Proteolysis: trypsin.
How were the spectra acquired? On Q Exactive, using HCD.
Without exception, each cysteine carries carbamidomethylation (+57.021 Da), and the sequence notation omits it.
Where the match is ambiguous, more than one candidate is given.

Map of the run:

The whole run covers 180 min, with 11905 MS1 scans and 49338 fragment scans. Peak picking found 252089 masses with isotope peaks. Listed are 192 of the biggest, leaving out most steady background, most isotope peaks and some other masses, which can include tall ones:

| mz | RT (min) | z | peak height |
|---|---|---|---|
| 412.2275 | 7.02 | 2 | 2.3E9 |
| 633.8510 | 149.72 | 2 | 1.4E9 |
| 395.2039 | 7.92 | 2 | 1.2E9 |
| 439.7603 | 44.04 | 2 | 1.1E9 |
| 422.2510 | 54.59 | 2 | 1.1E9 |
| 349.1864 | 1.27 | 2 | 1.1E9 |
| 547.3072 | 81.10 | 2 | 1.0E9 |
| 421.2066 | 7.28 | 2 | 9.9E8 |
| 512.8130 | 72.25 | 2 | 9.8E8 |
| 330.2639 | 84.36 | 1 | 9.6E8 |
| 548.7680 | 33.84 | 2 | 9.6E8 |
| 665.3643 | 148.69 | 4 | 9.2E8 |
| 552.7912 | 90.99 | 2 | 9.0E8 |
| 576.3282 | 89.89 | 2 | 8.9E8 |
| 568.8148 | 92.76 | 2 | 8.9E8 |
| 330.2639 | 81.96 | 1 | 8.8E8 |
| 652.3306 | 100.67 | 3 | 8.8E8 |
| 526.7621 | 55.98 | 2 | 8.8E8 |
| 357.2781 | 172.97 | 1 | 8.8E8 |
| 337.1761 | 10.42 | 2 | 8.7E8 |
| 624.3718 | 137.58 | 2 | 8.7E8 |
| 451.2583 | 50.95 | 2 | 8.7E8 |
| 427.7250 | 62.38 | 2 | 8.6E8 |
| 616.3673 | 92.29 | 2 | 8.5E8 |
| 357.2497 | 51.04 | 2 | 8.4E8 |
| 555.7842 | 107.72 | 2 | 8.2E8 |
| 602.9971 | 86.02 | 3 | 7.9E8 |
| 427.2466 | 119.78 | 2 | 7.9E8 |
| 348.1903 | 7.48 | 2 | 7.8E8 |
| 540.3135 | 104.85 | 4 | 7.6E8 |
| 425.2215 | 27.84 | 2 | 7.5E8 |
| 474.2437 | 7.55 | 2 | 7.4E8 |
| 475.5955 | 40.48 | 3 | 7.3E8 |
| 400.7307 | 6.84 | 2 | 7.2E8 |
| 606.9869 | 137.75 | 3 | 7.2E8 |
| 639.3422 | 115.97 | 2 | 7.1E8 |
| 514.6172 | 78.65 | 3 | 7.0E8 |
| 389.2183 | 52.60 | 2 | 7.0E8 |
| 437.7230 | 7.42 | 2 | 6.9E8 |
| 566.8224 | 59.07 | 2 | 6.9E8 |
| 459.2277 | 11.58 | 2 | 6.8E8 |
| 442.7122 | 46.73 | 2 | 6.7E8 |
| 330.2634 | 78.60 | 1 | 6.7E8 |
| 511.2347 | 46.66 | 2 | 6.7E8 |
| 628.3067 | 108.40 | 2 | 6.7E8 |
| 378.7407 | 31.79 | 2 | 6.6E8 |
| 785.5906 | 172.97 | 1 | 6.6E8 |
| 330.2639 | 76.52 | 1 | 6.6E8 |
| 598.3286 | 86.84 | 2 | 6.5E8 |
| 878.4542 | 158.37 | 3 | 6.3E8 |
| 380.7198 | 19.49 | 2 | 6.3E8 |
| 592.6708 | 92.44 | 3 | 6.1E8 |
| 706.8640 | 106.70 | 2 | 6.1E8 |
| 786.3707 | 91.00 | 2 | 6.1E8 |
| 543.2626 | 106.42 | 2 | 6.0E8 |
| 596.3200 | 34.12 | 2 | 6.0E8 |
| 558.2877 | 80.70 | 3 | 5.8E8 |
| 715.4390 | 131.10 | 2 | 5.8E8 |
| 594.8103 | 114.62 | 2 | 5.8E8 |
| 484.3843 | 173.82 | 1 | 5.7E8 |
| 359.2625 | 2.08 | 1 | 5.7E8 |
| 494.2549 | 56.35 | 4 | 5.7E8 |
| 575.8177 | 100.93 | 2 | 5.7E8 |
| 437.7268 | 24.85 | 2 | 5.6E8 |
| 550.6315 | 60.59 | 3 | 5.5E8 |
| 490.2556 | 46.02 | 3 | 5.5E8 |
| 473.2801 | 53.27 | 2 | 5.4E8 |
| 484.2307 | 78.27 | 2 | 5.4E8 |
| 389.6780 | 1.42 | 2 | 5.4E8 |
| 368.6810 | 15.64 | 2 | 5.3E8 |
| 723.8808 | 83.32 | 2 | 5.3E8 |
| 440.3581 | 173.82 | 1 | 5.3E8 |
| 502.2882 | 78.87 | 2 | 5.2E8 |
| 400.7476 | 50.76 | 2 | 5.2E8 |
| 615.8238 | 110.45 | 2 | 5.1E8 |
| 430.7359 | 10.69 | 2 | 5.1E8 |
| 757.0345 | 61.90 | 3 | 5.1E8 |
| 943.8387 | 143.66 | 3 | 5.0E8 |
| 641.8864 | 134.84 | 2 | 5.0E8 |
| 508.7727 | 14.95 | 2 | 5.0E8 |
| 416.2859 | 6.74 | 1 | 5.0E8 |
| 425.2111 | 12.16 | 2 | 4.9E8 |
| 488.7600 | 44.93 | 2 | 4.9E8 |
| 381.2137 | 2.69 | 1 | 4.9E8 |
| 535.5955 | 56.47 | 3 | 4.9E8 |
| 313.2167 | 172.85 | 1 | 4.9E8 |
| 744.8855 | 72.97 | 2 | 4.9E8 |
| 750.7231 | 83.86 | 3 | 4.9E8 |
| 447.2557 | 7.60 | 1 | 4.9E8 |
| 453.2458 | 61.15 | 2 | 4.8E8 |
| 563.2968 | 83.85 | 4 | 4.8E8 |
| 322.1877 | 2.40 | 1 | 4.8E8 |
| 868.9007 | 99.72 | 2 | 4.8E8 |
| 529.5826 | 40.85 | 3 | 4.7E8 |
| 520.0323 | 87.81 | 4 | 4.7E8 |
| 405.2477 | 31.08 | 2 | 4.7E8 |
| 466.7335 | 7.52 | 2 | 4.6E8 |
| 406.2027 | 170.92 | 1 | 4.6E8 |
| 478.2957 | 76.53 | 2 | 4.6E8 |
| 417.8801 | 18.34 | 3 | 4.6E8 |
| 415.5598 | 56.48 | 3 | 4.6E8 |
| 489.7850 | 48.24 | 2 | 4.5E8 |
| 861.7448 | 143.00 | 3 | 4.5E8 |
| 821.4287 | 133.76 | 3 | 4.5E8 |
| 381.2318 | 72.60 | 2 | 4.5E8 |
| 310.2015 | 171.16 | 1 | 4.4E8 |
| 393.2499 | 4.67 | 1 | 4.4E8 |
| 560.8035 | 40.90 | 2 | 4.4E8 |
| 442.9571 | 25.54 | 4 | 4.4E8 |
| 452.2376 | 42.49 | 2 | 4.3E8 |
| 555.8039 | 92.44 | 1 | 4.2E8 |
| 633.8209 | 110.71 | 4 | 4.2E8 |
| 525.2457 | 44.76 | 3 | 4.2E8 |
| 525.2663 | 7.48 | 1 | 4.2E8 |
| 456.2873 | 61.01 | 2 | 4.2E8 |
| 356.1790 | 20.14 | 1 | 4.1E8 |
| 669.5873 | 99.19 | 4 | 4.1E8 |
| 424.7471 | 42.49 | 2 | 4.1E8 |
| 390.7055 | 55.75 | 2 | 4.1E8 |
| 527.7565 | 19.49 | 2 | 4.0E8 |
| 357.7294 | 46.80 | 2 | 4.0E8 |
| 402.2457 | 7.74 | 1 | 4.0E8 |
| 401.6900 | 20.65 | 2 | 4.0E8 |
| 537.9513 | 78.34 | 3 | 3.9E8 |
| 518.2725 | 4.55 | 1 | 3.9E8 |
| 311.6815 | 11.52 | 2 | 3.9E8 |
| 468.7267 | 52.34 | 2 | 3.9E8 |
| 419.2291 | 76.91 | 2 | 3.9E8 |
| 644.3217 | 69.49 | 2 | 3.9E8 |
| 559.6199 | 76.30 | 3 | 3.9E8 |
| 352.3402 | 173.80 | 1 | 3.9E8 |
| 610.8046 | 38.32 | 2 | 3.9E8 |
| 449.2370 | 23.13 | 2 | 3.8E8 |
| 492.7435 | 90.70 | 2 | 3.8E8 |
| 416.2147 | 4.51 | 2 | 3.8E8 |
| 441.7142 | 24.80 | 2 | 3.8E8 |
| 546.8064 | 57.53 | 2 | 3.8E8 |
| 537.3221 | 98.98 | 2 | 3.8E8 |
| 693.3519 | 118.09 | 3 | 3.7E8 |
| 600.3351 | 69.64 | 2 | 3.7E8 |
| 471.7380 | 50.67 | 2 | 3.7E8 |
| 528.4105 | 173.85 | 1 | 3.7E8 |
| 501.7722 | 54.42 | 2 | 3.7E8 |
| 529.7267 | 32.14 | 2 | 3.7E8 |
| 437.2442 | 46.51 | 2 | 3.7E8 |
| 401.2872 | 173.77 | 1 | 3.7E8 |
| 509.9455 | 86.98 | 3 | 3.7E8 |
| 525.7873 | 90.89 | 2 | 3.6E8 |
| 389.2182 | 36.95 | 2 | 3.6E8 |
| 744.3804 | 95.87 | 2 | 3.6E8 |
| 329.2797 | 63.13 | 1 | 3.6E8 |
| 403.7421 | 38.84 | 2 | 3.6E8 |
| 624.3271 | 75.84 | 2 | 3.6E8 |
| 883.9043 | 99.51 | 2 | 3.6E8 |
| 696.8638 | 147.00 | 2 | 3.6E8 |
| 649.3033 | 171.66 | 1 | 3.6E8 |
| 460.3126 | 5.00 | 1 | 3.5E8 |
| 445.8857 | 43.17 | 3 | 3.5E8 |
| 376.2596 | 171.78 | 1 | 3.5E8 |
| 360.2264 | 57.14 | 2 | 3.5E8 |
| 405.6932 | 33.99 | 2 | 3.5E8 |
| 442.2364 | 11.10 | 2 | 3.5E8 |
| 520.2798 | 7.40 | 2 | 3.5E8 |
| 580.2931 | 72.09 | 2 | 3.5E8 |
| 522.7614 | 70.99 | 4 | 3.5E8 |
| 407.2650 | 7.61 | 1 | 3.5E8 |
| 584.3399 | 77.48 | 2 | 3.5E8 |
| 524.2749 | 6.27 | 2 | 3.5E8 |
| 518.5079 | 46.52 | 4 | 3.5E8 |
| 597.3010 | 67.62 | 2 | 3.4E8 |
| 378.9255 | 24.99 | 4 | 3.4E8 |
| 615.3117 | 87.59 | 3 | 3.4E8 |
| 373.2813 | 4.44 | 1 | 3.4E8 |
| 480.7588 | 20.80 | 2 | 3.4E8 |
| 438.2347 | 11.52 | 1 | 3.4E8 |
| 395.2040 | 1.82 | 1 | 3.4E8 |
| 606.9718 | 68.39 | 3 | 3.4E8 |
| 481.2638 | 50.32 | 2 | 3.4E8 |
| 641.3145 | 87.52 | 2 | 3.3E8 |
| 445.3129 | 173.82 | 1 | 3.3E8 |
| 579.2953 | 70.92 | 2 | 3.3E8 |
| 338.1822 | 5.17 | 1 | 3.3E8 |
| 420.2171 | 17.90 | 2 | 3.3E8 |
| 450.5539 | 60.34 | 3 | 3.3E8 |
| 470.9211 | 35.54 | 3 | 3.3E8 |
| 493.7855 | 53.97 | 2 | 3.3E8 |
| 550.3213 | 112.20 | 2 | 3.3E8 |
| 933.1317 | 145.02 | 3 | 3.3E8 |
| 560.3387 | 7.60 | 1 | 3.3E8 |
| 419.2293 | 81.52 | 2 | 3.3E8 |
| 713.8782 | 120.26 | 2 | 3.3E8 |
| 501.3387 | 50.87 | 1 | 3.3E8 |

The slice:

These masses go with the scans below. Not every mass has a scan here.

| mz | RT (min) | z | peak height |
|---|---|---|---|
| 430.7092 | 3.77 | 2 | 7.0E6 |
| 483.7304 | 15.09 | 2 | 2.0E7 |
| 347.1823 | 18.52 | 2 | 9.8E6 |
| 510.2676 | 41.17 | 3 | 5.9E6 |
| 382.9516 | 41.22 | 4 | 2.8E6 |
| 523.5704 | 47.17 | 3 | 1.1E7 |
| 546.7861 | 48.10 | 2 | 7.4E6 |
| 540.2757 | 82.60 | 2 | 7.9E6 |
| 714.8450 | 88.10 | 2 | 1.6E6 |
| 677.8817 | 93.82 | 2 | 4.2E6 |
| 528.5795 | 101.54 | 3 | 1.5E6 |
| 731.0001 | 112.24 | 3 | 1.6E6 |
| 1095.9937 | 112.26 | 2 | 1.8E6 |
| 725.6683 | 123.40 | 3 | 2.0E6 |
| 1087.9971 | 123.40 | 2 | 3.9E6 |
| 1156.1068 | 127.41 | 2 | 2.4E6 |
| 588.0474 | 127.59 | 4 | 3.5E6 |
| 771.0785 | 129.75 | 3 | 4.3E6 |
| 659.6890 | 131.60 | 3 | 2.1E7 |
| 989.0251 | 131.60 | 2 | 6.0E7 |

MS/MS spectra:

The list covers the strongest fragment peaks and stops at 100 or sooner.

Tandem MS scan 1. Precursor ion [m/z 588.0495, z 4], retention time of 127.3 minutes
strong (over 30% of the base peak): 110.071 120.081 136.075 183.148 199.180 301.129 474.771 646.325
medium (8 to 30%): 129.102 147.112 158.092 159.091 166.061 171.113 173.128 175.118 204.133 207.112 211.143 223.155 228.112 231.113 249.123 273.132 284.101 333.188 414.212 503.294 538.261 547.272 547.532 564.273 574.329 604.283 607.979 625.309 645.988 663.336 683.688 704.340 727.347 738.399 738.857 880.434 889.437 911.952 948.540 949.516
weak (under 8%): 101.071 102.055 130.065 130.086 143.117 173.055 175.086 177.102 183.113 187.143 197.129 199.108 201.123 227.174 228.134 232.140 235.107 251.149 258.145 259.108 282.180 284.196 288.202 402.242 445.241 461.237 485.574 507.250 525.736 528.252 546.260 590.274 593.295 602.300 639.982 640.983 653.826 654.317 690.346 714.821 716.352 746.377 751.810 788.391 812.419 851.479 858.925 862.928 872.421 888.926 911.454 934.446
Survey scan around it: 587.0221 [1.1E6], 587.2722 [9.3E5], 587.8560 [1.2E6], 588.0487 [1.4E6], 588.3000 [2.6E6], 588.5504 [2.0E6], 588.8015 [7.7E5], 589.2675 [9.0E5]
Possible peptides: unknown

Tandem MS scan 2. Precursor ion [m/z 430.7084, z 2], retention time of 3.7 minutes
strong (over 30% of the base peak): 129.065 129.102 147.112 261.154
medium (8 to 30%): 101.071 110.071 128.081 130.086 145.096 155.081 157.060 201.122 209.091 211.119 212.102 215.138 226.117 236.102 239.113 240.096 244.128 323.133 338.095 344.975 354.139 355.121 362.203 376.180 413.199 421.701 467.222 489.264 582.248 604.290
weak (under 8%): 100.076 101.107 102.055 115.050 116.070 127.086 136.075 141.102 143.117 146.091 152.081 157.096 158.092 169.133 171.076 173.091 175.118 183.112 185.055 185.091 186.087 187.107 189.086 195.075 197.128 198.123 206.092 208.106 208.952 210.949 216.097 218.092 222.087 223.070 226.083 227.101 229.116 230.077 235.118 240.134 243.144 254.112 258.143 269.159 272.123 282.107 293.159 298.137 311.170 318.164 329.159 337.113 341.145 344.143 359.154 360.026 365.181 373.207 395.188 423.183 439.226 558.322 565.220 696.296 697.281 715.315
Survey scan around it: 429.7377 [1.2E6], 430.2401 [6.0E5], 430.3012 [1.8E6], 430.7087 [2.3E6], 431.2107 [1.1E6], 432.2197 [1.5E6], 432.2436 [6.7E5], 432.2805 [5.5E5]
Possible peptides:
1) QQDIDNK (good, 95%)
Peak assignments: 101.07 -> a1; 101.11 -> Imm-K; 129.10 -> y1-H2O; 130.09 -> y1-NH3; 147.11 -> y1; 239.11 -> b2-H2O; 240.10 -> b2-NH3; 243.14 -> y2-H2O; 244.13 -> y2-NH3; 261.15 -> y2; 344.14 -> internal DID; 354.14 -> b3-H2O; 355.12 -> b3-NH3; 359.15 -> y3-NH3; 376.18 -> y3; 421.70 -> precursor-H2O 2+; 467.22 -> b4-H2O; 489.26 -> y4; 582.25 -> b5-H2O; 604.29 -> y5; 696.30 -> b6-H2O; 697.28 -> b6-NH3; 715.32 -> y6-NH3

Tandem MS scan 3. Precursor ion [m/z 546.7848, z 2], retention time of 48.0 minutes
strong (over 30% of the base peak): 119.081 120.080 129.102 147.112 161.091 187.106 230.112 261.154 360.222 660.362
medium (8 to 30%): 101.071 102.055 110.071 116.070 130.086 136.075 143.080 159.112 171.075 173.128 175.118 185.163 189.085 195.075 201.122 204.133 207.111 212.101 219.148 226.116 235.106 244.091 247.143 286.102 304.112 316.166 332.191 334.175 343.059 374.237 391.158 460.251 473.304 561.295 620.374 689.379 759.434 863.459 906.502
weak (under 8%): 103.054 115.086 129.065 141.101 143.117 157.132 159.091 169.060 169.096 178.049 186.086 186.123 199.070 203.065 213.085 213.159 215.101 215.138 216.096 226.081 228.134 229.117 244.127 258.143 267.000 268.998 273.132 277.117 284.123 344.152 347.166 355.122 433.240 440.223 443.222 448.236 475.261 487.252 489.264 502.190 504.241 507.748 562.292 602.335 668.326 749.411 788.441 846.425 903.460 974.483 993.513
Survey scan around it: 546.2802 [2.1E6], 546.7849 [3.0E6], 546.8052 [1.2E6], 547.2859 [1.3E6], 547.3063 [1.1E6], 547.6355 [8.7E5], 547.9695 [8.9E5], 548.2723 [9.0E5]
Possible peptides:
1) TSDVSIDLNK isolated at M+1 (firm, 99%)
Peak assignments: 129.10 -> y1-H2O; 130.09 -> y1-NH3; 147.11 -> y1; 161.09 -> a2; 171.08 -> b2-H2O; 189.09 -> b2; 244.13 -> y2-NH3; 261.15 -> y2; 286.10 -> b3-H2O; 304.11 -> b3; 374.24 -> y3; 489.26 -> y4; 689.38 -> y6; 788.44 -> y7

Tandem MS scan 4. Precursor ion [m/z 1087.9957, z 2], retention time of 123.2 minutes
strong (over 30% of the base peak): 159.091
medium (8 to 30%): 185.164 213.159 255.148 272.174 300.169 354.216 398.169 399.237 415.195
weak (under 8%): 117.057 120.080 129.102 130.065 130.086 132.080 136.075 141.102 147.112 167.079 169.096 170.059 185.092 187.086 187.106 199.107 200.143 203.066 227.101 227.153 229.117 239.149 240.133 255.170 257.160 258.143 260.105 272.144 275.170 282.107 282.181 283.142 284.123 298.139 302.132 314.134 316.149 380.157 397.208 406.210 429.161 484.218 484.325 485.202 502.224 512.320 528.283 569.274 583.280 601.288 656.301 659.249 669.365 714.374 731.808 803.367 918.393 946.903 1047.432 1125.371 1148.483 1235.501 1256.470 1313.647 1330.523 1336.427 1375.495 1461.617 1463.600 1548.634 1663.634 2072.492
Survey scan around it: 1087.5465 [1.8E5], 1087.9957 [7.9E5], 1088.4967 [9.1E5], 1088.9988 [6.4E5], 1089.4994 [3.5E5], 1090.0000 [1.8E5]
Possible peptides:
1) VIWIDSPESTEDFSYMQK (firm, 99%)
Peak assignments: 120.08 -> Imm-F; 129.10 -> y1-H2O; 130.09 -> y1-NH3; 136.08 -> Imm-Y; 147.11 -> y1; 159.09 -> Imm-W; 167.08 -> internal SP-H2O; 185.09 -> internal SP; 185.16 -> a2; 199.11 -> internal PE-CO; 203.07 -> internal DS; 213.16 -> b2; 227.10 -> internal PE; 229.12 -> internal ID; 257.16 -> y2-H2O; 258.14 -> y2-NH3; 260.11 -> internal MQ; 272.17 -> internal IW-CO; 275.17 -> y2; 298.14 -> internal IDS-H2O; 300.17 -> internal IW; 314.13 -> internal SPE; 316.15 -> internal IDS; 380.16 -> internal FSY-H2O; 398.17 -> internal FSY; 399.24 -> b3; 406.21 -> y3; 415.20 -> internal WID; 429.16 -> internal DSPE; 484.33 -> a4; 502.22 -> internal WIDS; 512.32 -> b4; 569.27 -> y4; 656.30 -> y5; 659.25 -> internal PESTED; 714.37 -> b6; 803.37 -> y6; 918.39 -> y7; 1047.43 -> y8; 1148.48 -> y9; 1235.50 -> y10; 1461.62 -> y12; 1548.63 -> y13

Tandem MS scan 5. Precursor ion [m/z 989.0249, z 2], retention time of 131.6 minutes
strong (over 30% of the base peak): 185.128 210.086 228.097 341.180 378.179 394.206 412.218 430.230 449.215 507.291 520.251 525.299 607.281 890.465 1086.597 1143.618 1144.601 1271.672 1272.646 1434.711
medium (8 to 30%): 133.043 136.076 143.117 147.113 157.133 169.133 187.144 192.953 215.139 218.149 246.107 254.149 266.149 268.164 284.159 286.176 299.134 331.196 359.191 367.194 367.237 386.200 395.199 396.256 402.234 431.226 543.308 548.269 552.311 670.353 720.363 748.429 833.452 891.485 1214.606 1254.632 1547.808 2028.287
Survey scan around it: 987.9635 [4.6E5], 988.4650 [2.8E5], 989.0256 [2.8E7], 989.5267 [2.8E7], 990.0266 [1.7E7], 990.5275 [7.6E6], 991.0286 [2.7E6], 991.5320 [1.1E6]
Possible peptides:
1) GSTLAIYGAGPVGLLSAACAK (firm, 99%)
Peak assignments: 133.04 -> Imm-C(cam); 136.08 -> Imm-Y; 147.11 -> y1; 157.13 -> internal LA-CO; 185.13 -> internal LA; 187.14 -> internal TL-CO; 215.14 -> internal TL; 218.15 -> y2; 228.10 -> b3-H2O; 246.11 -> b3; 254.15 -> internal GPV; 268.16 -> internal TLA-H2O; 286.18 -> internal TLA; 331.20 -> a4; 341.18 -> b4-H2O; 359.19 -> b4; 378.18 -> y3; 402.23 -> a5; 412.22 -> b5-H2O; 430.23 -> b5; 449.22 -> y4; 520.25 -> y5; 525.30 -> b6-H2O; 543.31 -> b6; 607.28 -> y6; 720.36 -> y7; 833.45 -> y8; 890.47 -> y9; 1086.60 -> y11; 1143.62 -> y12; 1144.60 -> b13; 1254.63 -> y14-NH3; 1271.67 -> y14; 1547.81 -> y16

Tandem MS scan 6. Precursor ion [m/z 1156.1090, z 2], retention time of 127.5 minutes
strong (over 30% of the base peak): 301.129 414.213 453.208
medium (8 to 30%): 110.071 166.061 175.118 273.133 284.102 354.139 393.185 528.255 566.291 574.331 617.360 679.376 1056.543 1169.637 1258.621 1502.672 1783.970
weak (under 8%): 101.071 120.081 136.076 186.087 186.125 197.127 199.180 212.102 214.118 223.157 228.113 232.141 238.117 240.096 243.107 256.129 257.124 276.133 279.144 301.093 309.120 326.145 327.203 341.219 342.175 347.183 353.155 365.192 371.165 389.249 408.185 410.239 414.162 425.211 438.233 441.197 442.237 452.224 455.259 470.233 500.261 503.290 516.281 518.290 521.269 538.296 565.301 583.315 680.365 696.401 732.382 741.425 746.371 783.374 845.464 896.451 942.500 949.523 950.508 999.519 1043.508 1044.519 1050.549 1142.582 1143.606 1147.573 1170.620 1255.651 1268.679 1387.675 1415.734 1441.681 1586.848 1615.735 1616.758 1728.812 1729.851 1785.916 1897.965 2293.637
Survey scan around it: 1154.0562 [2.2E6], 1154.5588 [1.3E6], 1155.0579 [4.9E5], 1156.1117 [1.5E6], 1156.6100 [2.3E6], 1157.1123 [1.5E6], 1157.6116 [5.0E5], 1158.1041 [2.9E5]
Possible peptides:
1) YHINPTGLFVIGGPVGDAGLTGR (firm, 99%)
Peak assignments: 110.07 -> Imm-H; 120.08 -> Imm-F; 136.08 -> Imm-Y; 175.12 -> y1; 197.13 -> internal PV; 212.10 -> internal NP; 232.14 -> y2; 238.12 -> internal PTG-H2O; 256.13 -> internal PTG; 273.13 -> a2; 301.13 -> b2; 327.20 -> internal VIGG; 365.19 -> internal HIN; 414.21 -> b3; 500.26 -> y11 2+; 503.29 -> y5; 516.28 -> internal PTGLF; 528.26 -> b4; 574.33 -> y6; 746.37 -> y8; 783.37 -> b7; 845.46 -> y9; 896.45 -> b8; 942.50 -> y10; 949.52 -> y20 2+; 999.52 -> y11; 1056.54 -> y12; 1142.58 -> b10; 1169.64 -> y13; 1268.68 -> y14; 1783.97 -> y19

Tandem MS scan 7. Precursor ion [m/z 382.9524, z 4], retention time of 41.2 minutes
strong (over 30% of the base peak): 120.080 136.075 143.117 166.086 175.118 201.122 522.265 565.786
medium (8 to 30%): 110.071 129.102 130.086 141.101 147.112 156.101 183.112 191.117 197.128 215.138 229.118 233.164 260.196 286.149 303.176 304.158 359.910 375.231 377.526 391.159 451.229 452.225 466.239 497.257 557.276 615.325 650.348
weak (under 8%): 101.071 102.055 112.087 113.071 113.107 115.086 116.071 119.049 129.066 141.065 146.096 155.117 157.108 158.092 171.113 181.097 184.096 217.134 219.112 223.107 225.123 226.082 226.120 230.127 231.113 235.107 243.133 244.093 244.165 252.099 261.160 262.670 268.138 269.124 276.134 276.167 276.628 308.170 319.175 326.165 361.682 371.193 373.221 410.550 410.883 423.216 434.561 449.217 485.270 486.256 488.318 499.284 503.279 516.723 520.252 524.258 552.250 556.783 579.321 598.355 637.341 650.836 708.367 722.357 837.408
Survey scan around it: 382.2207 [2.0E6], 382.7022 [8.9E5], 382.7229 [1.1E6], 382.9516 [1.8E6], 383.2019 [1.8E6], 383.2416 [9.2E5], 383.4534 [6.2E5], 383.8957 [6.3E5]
Possible peptides:
1) DIAVHREEIYQR (firm, 99%)
Peak assignments: 101.07 -> Imm-Q; 102.06 -> Imm-E; 110.07 -> Imm-H; 112.09 -> Imm-R-NH3; 136.08 -> Imm-Y; 157.11 -> y1-H2O; 158.09 -> y1-NH3; 175.12 -> y1; 201.12 -> a2; 229.12 -> b2; 286.15 -> y2-NH3; 303.18 -> y2; 308.17 -> internal AVH; 377.53 -> y8 3+; 410.55 -> y9 3+; 410.88 -> y9 3+ isotope; 449.22 -> y3-NH3; 452.23 -> b11 3+; 466.24 -> y3; 497.26 -> y7 2+; 552.25 -> internal HREE; 556.78 -> y8-H2O 2+; 557.28 -> y8-NH3 2+; 565.79 -> y8 2+; 579.32 -> y4; 615.33 -> y9 2+; 650.84 -> y10 2+; 708.37 -> y5; 837.41 -> y6

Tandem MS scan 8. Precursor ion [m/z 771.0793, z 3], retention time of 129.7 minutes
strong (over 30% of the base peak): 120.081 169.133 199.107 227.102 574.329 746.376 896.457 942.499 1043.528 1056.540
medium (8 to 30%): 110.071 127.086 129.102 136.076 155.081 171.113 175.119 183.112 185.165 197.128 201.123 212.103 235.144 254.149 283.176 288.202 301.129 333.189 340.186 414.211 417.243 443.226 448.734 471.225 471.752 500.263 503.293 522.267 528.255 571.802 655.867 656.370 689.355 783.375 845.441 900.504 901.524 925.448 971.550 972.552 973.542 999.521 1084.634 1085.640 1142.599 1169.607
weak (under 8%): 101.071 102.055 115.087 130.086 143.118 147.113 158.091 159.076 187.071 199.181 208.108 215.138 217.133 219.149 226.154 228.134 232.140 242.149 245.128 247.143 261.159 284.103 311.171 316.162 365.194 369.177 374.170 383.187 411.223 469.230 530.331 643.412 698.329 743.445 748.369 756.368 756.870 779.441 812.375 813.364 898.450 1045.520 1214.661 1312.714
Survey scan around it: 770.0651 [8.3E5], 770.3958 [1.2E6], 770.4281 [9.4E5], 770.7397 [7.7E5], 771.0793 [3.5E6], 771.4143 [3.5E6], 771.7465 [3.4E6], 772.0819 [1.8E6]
The same neutral mass as scan 6, in a different charge state, but 2 min later. Shared peaks include that scan's y2, y5, y6, y8, y10, y11, y11 2+ and y12.
Possible peptides:
1) YHINPTGLFVIGGPVGDAGLTGR (firm, 99%)
Peak assignments: 110.07 -> Imm-H; 120.08 -> Imm-F; 127.09 -> internal GP-CO; 136.08 -> Imm-Y; 143.12 -> internal GL-CO; 155.08 -> internal GP; 158.09 -> y1-NH3; 159.08 -> internal TG; 169.13 -> internal PV-CO; 171.11 -> internal GL; 175.12 -> y1; 187.07 -> internal DA; 197.13 -> internal PV; 199.11 -> internal PT; 212.10 -> internal NP; 215.14 -> internal LT; 219.15 -> internal FV-CO; 228.13 -> internal IN; 232.14 -> y2; 242.15 -> internal AGL; 247.14 -> internal FV; 254.15 -> internal GPV; 261.16 -> internal LF; 301.13 -> b2; 311.17 -> internal GGPV; 316.16 -> y3-NH3; 333.19 -> y3; 365.19 -> internal HIN; 369.18 -> internal PVGD; 383.19 -> b7-H2O 2+; 414.21 -> b3; 448.73 -> b8 2+; 471.75 -> y10 2+; 500.26 -> y11 2+; 503.29 -> y5; 522.27 -> b9 2+; 528.26 -> b4; 571.80 -> b10 2+; 574.33 -> y6; 689.36 -> y7; 746.38 -> y8; 783.38 -> b7; 845.44 -> y9; 896.46 -> b8; 942.50 -> y10; 999.52 -> y11; 1043.53 -> b9; 1056.54 -> y12; 1142.60 -> b10; 1312.71 -> b12

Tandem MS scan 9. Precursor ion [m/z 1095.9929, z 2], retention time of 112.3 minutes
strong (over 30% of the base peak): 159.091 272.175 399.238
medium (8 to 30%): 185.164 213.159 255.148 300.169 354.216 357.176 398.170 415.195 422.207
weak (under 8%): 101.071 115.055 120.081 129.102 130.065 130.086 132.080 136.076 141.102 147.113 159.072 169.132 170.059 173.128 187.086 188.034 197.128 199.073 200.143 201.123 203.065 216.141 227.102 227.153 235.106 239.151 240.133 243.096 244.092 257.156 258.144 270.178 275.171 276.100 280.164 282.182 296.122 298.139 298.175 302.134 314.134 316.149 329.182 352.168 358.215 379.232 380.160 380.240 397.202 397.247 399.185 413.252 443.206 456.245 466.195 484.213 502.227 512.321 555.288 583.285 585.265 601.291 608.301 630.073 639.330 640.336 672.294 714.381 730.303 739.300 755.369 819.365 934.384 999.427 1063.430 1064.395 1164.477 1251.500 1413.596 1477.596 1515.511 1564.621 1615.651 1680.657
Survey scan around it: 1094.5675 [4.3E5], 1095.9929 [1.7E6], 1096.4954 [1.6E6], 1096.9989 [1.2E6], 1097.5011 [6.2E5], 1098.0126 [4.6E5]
Against scan 4, this peptide measures about 15.99 Da heavier. The peaks in common include that scan's b2, b3, b4, b6, y1 and y2. Moved by the same mass: that scan's y3 to 422.21, y4 to 585.27, y5 to 672.29, y6 to 819.37, y7 to 934.38.
Possible peptides:
1) VIWIDSPESTEDFSYM(ox)QK (firm, 99%)
Peak assignments: 101.07 -> Imm-Q; 120.08 -> Imm-F; 129.10 -> y1-H2O; 130.09 -> y1-NH3; 136.08 -> Imm-Y; 147.11 -> y1; 159.09 -> Imm-W; 185.16 -> a2; 203.07 -> internal DS; 213.16 -> b2; 227.10 -> internal PE; 235.11 -> internal FS; 257.16 -> y2-H2O; 258.14 -> y2-NH3; 272.18 -> internal IW-CO; 275.17 -> y2; 276.10 -> internal M(ox)Q; 296.12 -> internal SPE-H2O; 298.14 -> internal IDS-H2O; 300.17 -> internal IW; 314.13 -> internal SPE; 316.15 -> internal IDS; 380.16 -> internal FSY-H2O; 398.17 -> internal FSY; 399.24 -> b3; 413.25 -> internal IWI; 415.20 -> internal WID; 422.21 -> y3; 502.23 -> internal WIDS; 512.32 -> b4; 585.27 -> y4; 608.30 -> y5-CH4SO; 672.29 -> y5; 714.38 -> b6; 730.30 -> y12-H2O 2+; 739.30 -> y12 2+; 755.37 -> y6-CH4SO; 819.37 -> y6; 934.38 -> y7; 999.43 -> y8-CH4SO; 1063.43 -> y8; 1164.48 -> y9; 1251.50 -> y10; 1477.60 -> y12; 1564.62 -> y13

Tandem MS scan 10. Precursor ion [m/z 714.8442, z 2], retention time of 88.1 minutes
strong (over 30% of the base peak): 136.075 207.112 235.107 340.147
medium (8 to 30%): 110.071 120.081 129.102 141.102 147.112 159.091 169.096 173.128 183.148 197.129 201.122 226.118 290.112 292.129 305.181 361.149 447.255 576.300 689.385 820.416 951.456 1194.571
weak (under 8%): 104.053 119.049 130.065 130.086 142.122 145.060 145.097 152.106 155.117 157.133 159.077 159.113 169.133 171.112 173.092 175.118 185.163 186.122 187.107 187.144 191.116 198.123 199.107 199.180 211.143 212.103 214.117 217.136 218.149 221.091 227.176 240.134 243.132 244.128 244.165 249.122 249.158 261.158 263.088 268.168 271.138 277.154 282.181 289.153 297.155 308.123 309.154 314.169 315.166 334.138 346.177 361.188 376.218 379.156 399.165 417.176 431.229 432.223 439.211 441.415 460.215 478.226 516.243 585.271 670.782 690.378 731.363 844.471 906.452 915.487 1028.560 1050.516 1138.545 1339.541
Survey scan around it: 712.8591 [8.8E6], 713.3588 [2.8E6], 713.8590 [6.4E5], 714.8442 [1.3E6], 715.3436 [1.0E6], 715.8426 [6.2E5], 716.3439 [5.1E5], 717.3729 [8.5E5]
Possible peptides:
1) AYGSVMMLEAASAK (tentative, 50%)
2) AYGSVMMIEAASAK (tentative, 50%)
These differ only by I and L, which have the same mass.
Peak assignments for the first candidate: 104.05 -> Imm-M; 129.10 -> y1-H2O; 130.09 -> y1-NH3; 136.08 -> Imm-Y; 145.06 -> internal GS; 147.11 -> y1; 159.08 -> internal AS; 159.11 -> internal SV-CO; 169.10 -> internal SV-H2O; 187.11 -> internal SV; 201.12 -> y2-NH3; 207.11 -> a2; 218.15 -> y2; 221.09 -> internal YG; 226.12 -> internal GSV-H2O; 235.11 -> b2; 243.13 -> internal LE; 244.13 -> internal GSV; 263.09 -> internal MM; 290.11 -> internal YGS-H2O; 292.13 -> b3; 305.18 -> y3; 308.12 -> internal YGS; 314.17 -> internal LEA; 361.15 -> b4-H2O; 376.22 -> y4; 379.16 -> b4; 447.26 -> y5; 460.22 -> b5-H2O; 478.23 -> b5; 576.30 -> y6; 689.39 -> y7; 820.42 -> y8; 951.46 -> y9; 1050.52 -> y10; 1194.57 -> y12

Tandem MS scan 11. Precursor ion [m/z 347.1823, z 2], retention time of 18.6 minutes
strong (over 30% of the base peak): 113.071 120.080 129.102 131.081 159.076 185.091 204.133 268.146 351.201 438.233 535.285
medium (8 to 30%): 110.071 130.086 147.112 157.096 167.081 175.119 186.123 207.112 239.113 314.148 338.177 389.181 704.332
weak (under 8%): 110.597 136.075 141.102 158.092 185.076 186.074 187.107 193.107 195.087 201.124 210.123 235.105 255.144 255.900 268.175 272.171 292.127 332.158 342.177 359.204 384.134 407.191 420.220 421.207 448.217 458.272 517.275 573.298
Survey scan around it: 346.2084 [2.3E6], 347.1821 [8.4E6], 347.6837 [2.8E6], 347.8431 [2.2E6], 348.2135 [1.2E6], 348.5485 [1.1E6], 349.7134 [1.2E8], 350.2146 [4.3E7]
Possible peptides:
1) GTPSFGK (firm, 98%)
Peak assignments: 120.08 -> Imm-F; 129.10 -> y1-H2O; 130.09 -> y1-NH3; 131.08 -> a2; 147.11 -> y1; 157.10 -> internal PS-CO; 159.08 -> b2; 167.08 -> internal PS-H2O; 185.09 -> internal PS; 186.12 -> y2-H2O; 187.11 -> y2-NH3; 204.13 -> y2; 207.11 -> internal SF-CO; 235.11 -> internal SF; 268.15 -> y5 2+; 292.13 -> internal SFG; 314.15 -> internal PSF-H2O; 332.16 -> internal PSF; 338.18 -> precursor-H2O 2+; 351.20 -> y3; 389.18 -> internal PSFG; 420.22 -> y4-H2O; 421.21 -> y4-NH3; 438.23 -> y4; 517.28 -> y5-H2O; 535.29 -> y5

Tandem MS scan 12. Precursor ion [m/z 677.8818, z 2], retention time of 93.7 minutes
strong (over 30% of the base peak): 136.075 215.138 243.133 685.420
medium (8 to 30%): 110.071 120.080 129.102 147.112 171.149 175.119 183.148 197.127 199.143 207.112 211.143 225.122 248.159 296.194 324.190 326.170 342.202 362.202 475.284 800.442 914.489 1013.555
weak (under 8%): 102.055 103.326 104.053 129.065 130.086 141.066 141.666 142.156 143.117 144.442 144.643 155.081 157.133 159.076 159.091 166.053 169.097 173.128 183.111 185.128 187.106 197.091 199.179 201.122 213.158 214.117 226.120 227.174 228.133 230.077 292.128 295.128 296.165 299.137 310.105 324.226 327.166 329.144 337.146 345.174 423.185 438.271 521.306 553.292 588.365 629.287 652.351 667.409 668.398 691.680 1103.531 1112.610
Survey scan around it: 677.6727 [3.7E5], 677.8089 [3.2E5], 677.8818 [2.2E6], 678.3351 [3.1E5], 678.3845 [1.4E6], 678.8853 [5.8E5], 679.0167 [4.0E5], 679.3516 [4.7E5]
Possible peptides:
1) ELVVNDPLLNTK (firm, 99%)
Peak assignments: 102.06 -> a1; 129.10 -> y1-H2O; 130.09 -> y1-NH3; 147.11 -> y1; 171.15 -> internal VV-CO; 183.15 -> internal PL-CO; 199.14 -> internal VV; 199.18 -> internal LL-CO; 211.14 -> internal PL; 213.16 -> internal LV; 214.12 -> internal VN; 215.14 -> a2; 225.12 -> b2-H2O; 227.17 -> internal LL; 228.13 -> internal LN; 230.08 -> internal ND; 243.13 -> b2; 248.16 -> y2; 324.19 -> b3-H2O; 324.23 -> internal PLL; 326.17 -> internal DPL; 329.14 -> internal VND; 342.20 -> b3; 345.17 -> y3-NH3; 362.20 -> y3; 438.27 -> internal PLLN; 475.28 -> y4; 588.37 -> y5; 667.41 -> y6-H2O; 668.40 -> y6-NH3; 685.42 -> y6; 800.44 -> y7; 914.49 -> y8; 1013.56 -> y9

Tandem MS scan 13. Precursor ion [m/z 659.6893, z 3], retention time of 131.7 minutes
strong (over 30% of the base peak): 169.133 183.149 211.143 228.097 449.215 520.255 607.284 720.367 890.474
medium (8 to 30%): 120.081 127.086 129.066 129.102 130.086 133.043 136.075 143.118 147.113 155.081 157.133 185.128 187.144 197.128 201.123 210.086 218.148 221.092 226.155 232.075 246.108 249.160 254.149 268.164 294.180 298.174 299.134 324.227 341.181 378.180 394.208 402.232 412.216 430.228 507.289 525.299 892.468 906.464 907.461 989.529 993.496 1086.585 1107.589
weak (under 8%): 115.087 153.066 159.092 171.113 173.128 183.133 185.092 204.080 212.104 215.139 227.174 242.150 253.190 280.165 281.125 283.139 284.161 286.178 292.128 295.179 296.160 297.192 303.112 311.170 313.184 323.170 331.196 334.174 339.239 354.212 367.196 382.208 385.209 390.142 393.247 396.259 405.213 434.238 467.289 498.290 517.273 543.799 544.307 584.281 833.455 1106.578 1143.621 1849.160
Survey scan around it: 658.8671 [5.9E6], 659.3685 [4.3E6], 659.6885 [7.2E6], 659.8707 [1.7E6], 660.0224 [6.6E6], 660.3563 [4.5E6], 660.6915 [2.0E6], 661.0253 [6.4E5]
Same neutral mass as scan 5, in a different charge state and at about the same time. Recurring here: that scan's y4, y5, y6, y7, y8, y9, y11 and y12.
Possible peptides:
1) GSTLAIYGAGPVGLLSAACAK (firm, 99%)
Peak assignments: 129.10 -> y1-H2O; 130.09 -> y1-NH3; 133.04 -> Imm-C(cam); 136.08 -> Imm-Y; 147.11 -> y1; 201.12 -> y2-NH3; 218.15 -> y2; 228.10 -> b3-H2O; 246.11 -> b3; 254.15 -> internal GPV; 283.14 -> internal GAGP; 292.13 -> internal YGA; 303.11 -> internal AAC; 311.17 -> internal GPVG; 334.17 -> internal IYG; 341.18 -> b4-H2O; 378.18 -> y3; 390.14 -> internal SAAC; 402.23 -> a5; 405.21 -> internal AIYG; 412.22 -> b5-H2O; 430.23 -> b5; 449.22 -> y4; 520.26 -> y5; 525.30 -> b6-H2O; 543.80 -> y11 2+; 607.28 -> y6; 720.37 -> y7; 833.46 -> y8; 890.47 -> y9; 989.53 -> y10; 1086.59 -> y11; 1143.62 -> y12

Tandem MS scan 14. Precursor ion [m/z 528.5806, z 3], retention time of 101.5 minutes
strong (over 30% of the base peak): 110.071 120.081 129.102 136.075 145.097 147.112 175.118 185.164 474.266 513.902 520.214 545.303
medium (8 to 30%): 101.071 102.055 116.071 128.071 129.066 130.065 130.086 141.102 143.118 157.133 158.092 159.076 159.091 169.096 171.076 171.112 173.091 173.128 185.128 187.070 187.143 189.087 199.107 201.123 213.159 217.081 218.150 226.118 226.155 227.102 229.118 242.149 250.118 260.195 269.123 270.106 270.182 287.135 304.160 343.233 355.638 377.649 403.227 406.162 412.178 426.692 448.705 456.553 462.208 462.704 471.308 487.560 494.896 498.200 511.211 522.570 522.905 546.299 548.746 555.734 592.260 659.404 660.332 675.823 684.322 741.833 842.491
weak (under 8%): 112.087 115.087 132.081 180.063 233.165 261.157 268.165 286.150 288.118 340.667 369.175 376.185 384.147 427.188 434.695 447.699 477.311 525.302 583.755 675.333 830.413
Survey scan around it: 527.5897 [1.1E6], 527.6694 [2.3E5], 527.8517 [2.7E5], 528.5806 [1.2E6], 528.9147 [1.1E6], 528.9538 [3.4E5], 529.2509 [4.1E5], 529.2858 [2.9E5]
Possible peptides:
1) TDALSVEGLDAAVER + a calcium ion in place of two protons (+37.947 Da) (site open) (good, 90%)
Peak assignments: 102.06 -> Imm-E; 112.09 -> Imm-R-NH3; 158.09 -> y1-NH3; 175.12 -> y1; 189.09 -> a2; 217.08 -> b2; 242.15 -> internal AAV; 270.11 -> b3-H2O; 286.15 -> y2-H2O; 287.14 -> y2-NH3; 288.12 -> b3; 304.16 -> y2; 403.23 -> y3; 456.55 -> y13 3+; 474.27 -> y4; 494.90 -> y14 3+; 522.57 -> precursor-H2O 3+; 522.91 -> precursor-NH3 3+; 545.30 -> y5; 548.75 -> y10 2+; 583.76 -> y11-NH3 2+; 592.26 -> y11 2+; 660.33 -> y6; 684.32 -> y13 2+; 741.83 -> y14 2+

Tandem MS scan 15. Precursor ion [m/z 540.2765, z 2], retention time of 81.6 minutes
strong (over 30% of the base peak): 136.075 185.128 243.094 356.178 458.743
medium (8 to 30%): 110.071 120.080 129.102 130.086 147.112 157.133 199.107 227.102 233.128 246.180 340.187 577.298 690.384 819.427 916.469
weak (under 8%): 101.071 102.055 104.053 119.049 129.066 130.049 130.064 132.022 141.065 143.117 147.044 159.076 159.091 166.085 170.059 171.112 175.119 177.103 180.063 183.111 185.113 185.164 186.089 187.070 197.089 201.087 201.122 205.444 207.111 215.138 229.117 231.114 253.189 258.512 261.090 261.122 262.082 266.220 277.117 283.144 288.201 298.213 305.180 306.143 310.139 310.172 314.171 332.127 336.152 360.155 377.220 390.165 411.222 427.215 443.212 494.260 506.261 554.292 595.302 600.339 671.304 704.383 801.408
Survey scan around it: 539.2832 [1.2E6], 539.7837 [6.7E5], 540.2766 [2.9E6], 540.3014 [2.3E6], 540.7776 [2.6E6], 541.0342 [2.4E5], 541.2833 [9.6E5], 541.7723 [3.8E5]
Possible peptides:
1) YPELAEMVK (firm, 99%)
Peak assignments: 102.06 -> Imm-E; 104.05 -> Imm-M; 129.10 -> y1-H2O; 130.09 -> y1-NH3; 136.08 -> Imm-Y; 147.11 -> y1; 233.13 -> a2; 246.18 -> y2; 261.12 -> b2; 314.17 -> internal ELA; 332.13 -> internal AEM; 340.19 -> internal PEL; 360.16 -> internal EMV; 377.22 -> y3; 390.17 -> b3; 411.22 -> internal PELA; 443.21 -> internal ELAE; 458.74 -> y8 2+; 506.26 -> y4; 577.30 -> y5; 671.30 -> internal PELAEM; 690.38 -> y6; 801.41 -> y7-H2O; 819.43 -> y7; 916.47 -> y8

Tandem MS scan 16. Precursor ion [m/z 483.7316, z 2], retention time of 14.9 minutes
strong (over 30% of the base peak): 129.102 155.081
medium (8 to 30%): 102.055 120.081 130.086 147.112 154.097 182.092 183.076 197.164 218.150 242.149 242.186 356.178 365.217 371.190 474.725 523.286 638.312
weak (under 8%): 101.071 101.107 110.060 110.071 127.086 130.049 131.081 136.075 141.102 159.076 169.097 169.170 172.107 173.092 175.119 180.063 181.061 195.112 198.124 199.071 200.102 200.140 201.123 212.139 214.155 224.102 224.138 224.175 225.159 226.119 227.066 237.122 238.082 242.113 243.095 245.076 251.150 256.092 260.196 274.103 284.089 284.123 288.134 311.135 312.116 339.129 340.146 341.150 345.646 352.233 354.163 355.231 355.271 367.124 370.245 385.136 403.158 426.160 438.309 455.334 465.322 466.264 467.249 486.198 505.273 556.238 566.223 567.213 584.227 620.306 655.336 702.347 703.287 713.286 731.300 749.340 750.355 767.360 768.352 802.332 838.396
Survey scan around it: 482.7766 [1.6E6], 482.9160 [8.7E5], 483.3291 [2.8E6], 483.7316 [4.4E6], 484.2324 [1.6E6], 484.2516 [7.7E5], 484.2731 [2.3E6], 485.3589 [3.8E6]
Possible peptides:
1) QAEDGTFAK (firm, 99%)
Peak assignments: 101.07 -> a1; 101.11 -> Imm-K; 102.06 -> Imm-E; 120.08 -> Imm-F; 129.10 -> y1-H2O; 130.09 -> y1-NH3; 147.11 -> y1; 172.11 -> a2; 182.09 -> b2-H2O; 183.08 -> b2-NH3; 200.10 -> b2; 200.14 -> y2-H2O; 201.12 -> y2-NH3; 218.15 -> y2; 256.09 -> internal DGT-H2O; 274.10 -> internal DGT; 311.14 -> b3-H2O; 312.12 -> b3-NH3; 365.22 -> y3; 426.16 -> b4-H2O; 466.26 -> y4; 474.73 -> precursor-H2O 2+; 505.27 -> y5-H2O; 523.29 -> y5; 584.23 -> b6-H2O; 620.31 -> y6-H2O; 638.31 -> y6; 731.30 -> b7-H2O; 749.34 -> y7-H2O; 767.36 -> y7; 802.33 -> b8-H2O; 838.40 -> y8

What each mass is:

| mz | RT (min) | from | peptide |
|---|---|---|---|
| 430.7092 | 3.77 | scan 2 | QQDIDNK |
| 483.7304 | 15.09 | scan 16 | QAEDGTFAK |
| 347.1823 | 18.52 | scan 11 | GTPSFGK |
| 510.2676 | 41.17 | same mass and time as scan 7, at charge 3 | DIAVHREEIYQR |
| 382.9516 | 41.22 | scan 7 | DIAVHREEIYQR |
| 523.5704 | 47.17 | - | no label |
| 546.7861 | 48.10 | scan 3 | TSDVSIDLNK isolated at M+1 |
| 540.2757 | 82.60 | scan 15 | YPELAEMVK |
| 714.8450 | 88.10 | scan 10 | AYGSVMMLEAASAK (I or L uncertain) |
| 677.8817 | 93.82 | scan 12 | ELVVNDPLLNTK |
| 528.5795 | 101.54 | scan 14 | TDALSVEGLDAAVER with a calcium ion in place of two protons (+37.947 Da); the site is not settled |
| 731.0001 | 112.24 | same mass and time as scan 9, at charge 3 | VIWIDSPESTEDFSYM(ox)QK |
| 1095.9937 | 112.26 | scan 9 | VIWIDSPESTEDFSYM(ox)QK |
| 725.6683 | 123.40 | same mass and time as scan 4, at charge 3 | VIWIDSPESTEDFSYMQK |
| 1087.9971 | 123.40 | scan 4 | VIWIDSPESTEDFSYMQK |
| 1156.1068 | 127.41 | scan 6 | YHINPTGLFVIGGPVGDAGLTGR |
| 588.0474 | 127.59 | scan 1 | no label |
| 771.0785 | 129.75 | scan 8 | YHINPTGLFVIGGPVGDAGLTGR |
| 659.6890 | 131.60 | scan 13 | GSTLAIYGAGPVGLLSAACAK |
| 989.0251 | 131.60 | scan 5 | GSTLAIYGAGPVGLLSAACAK |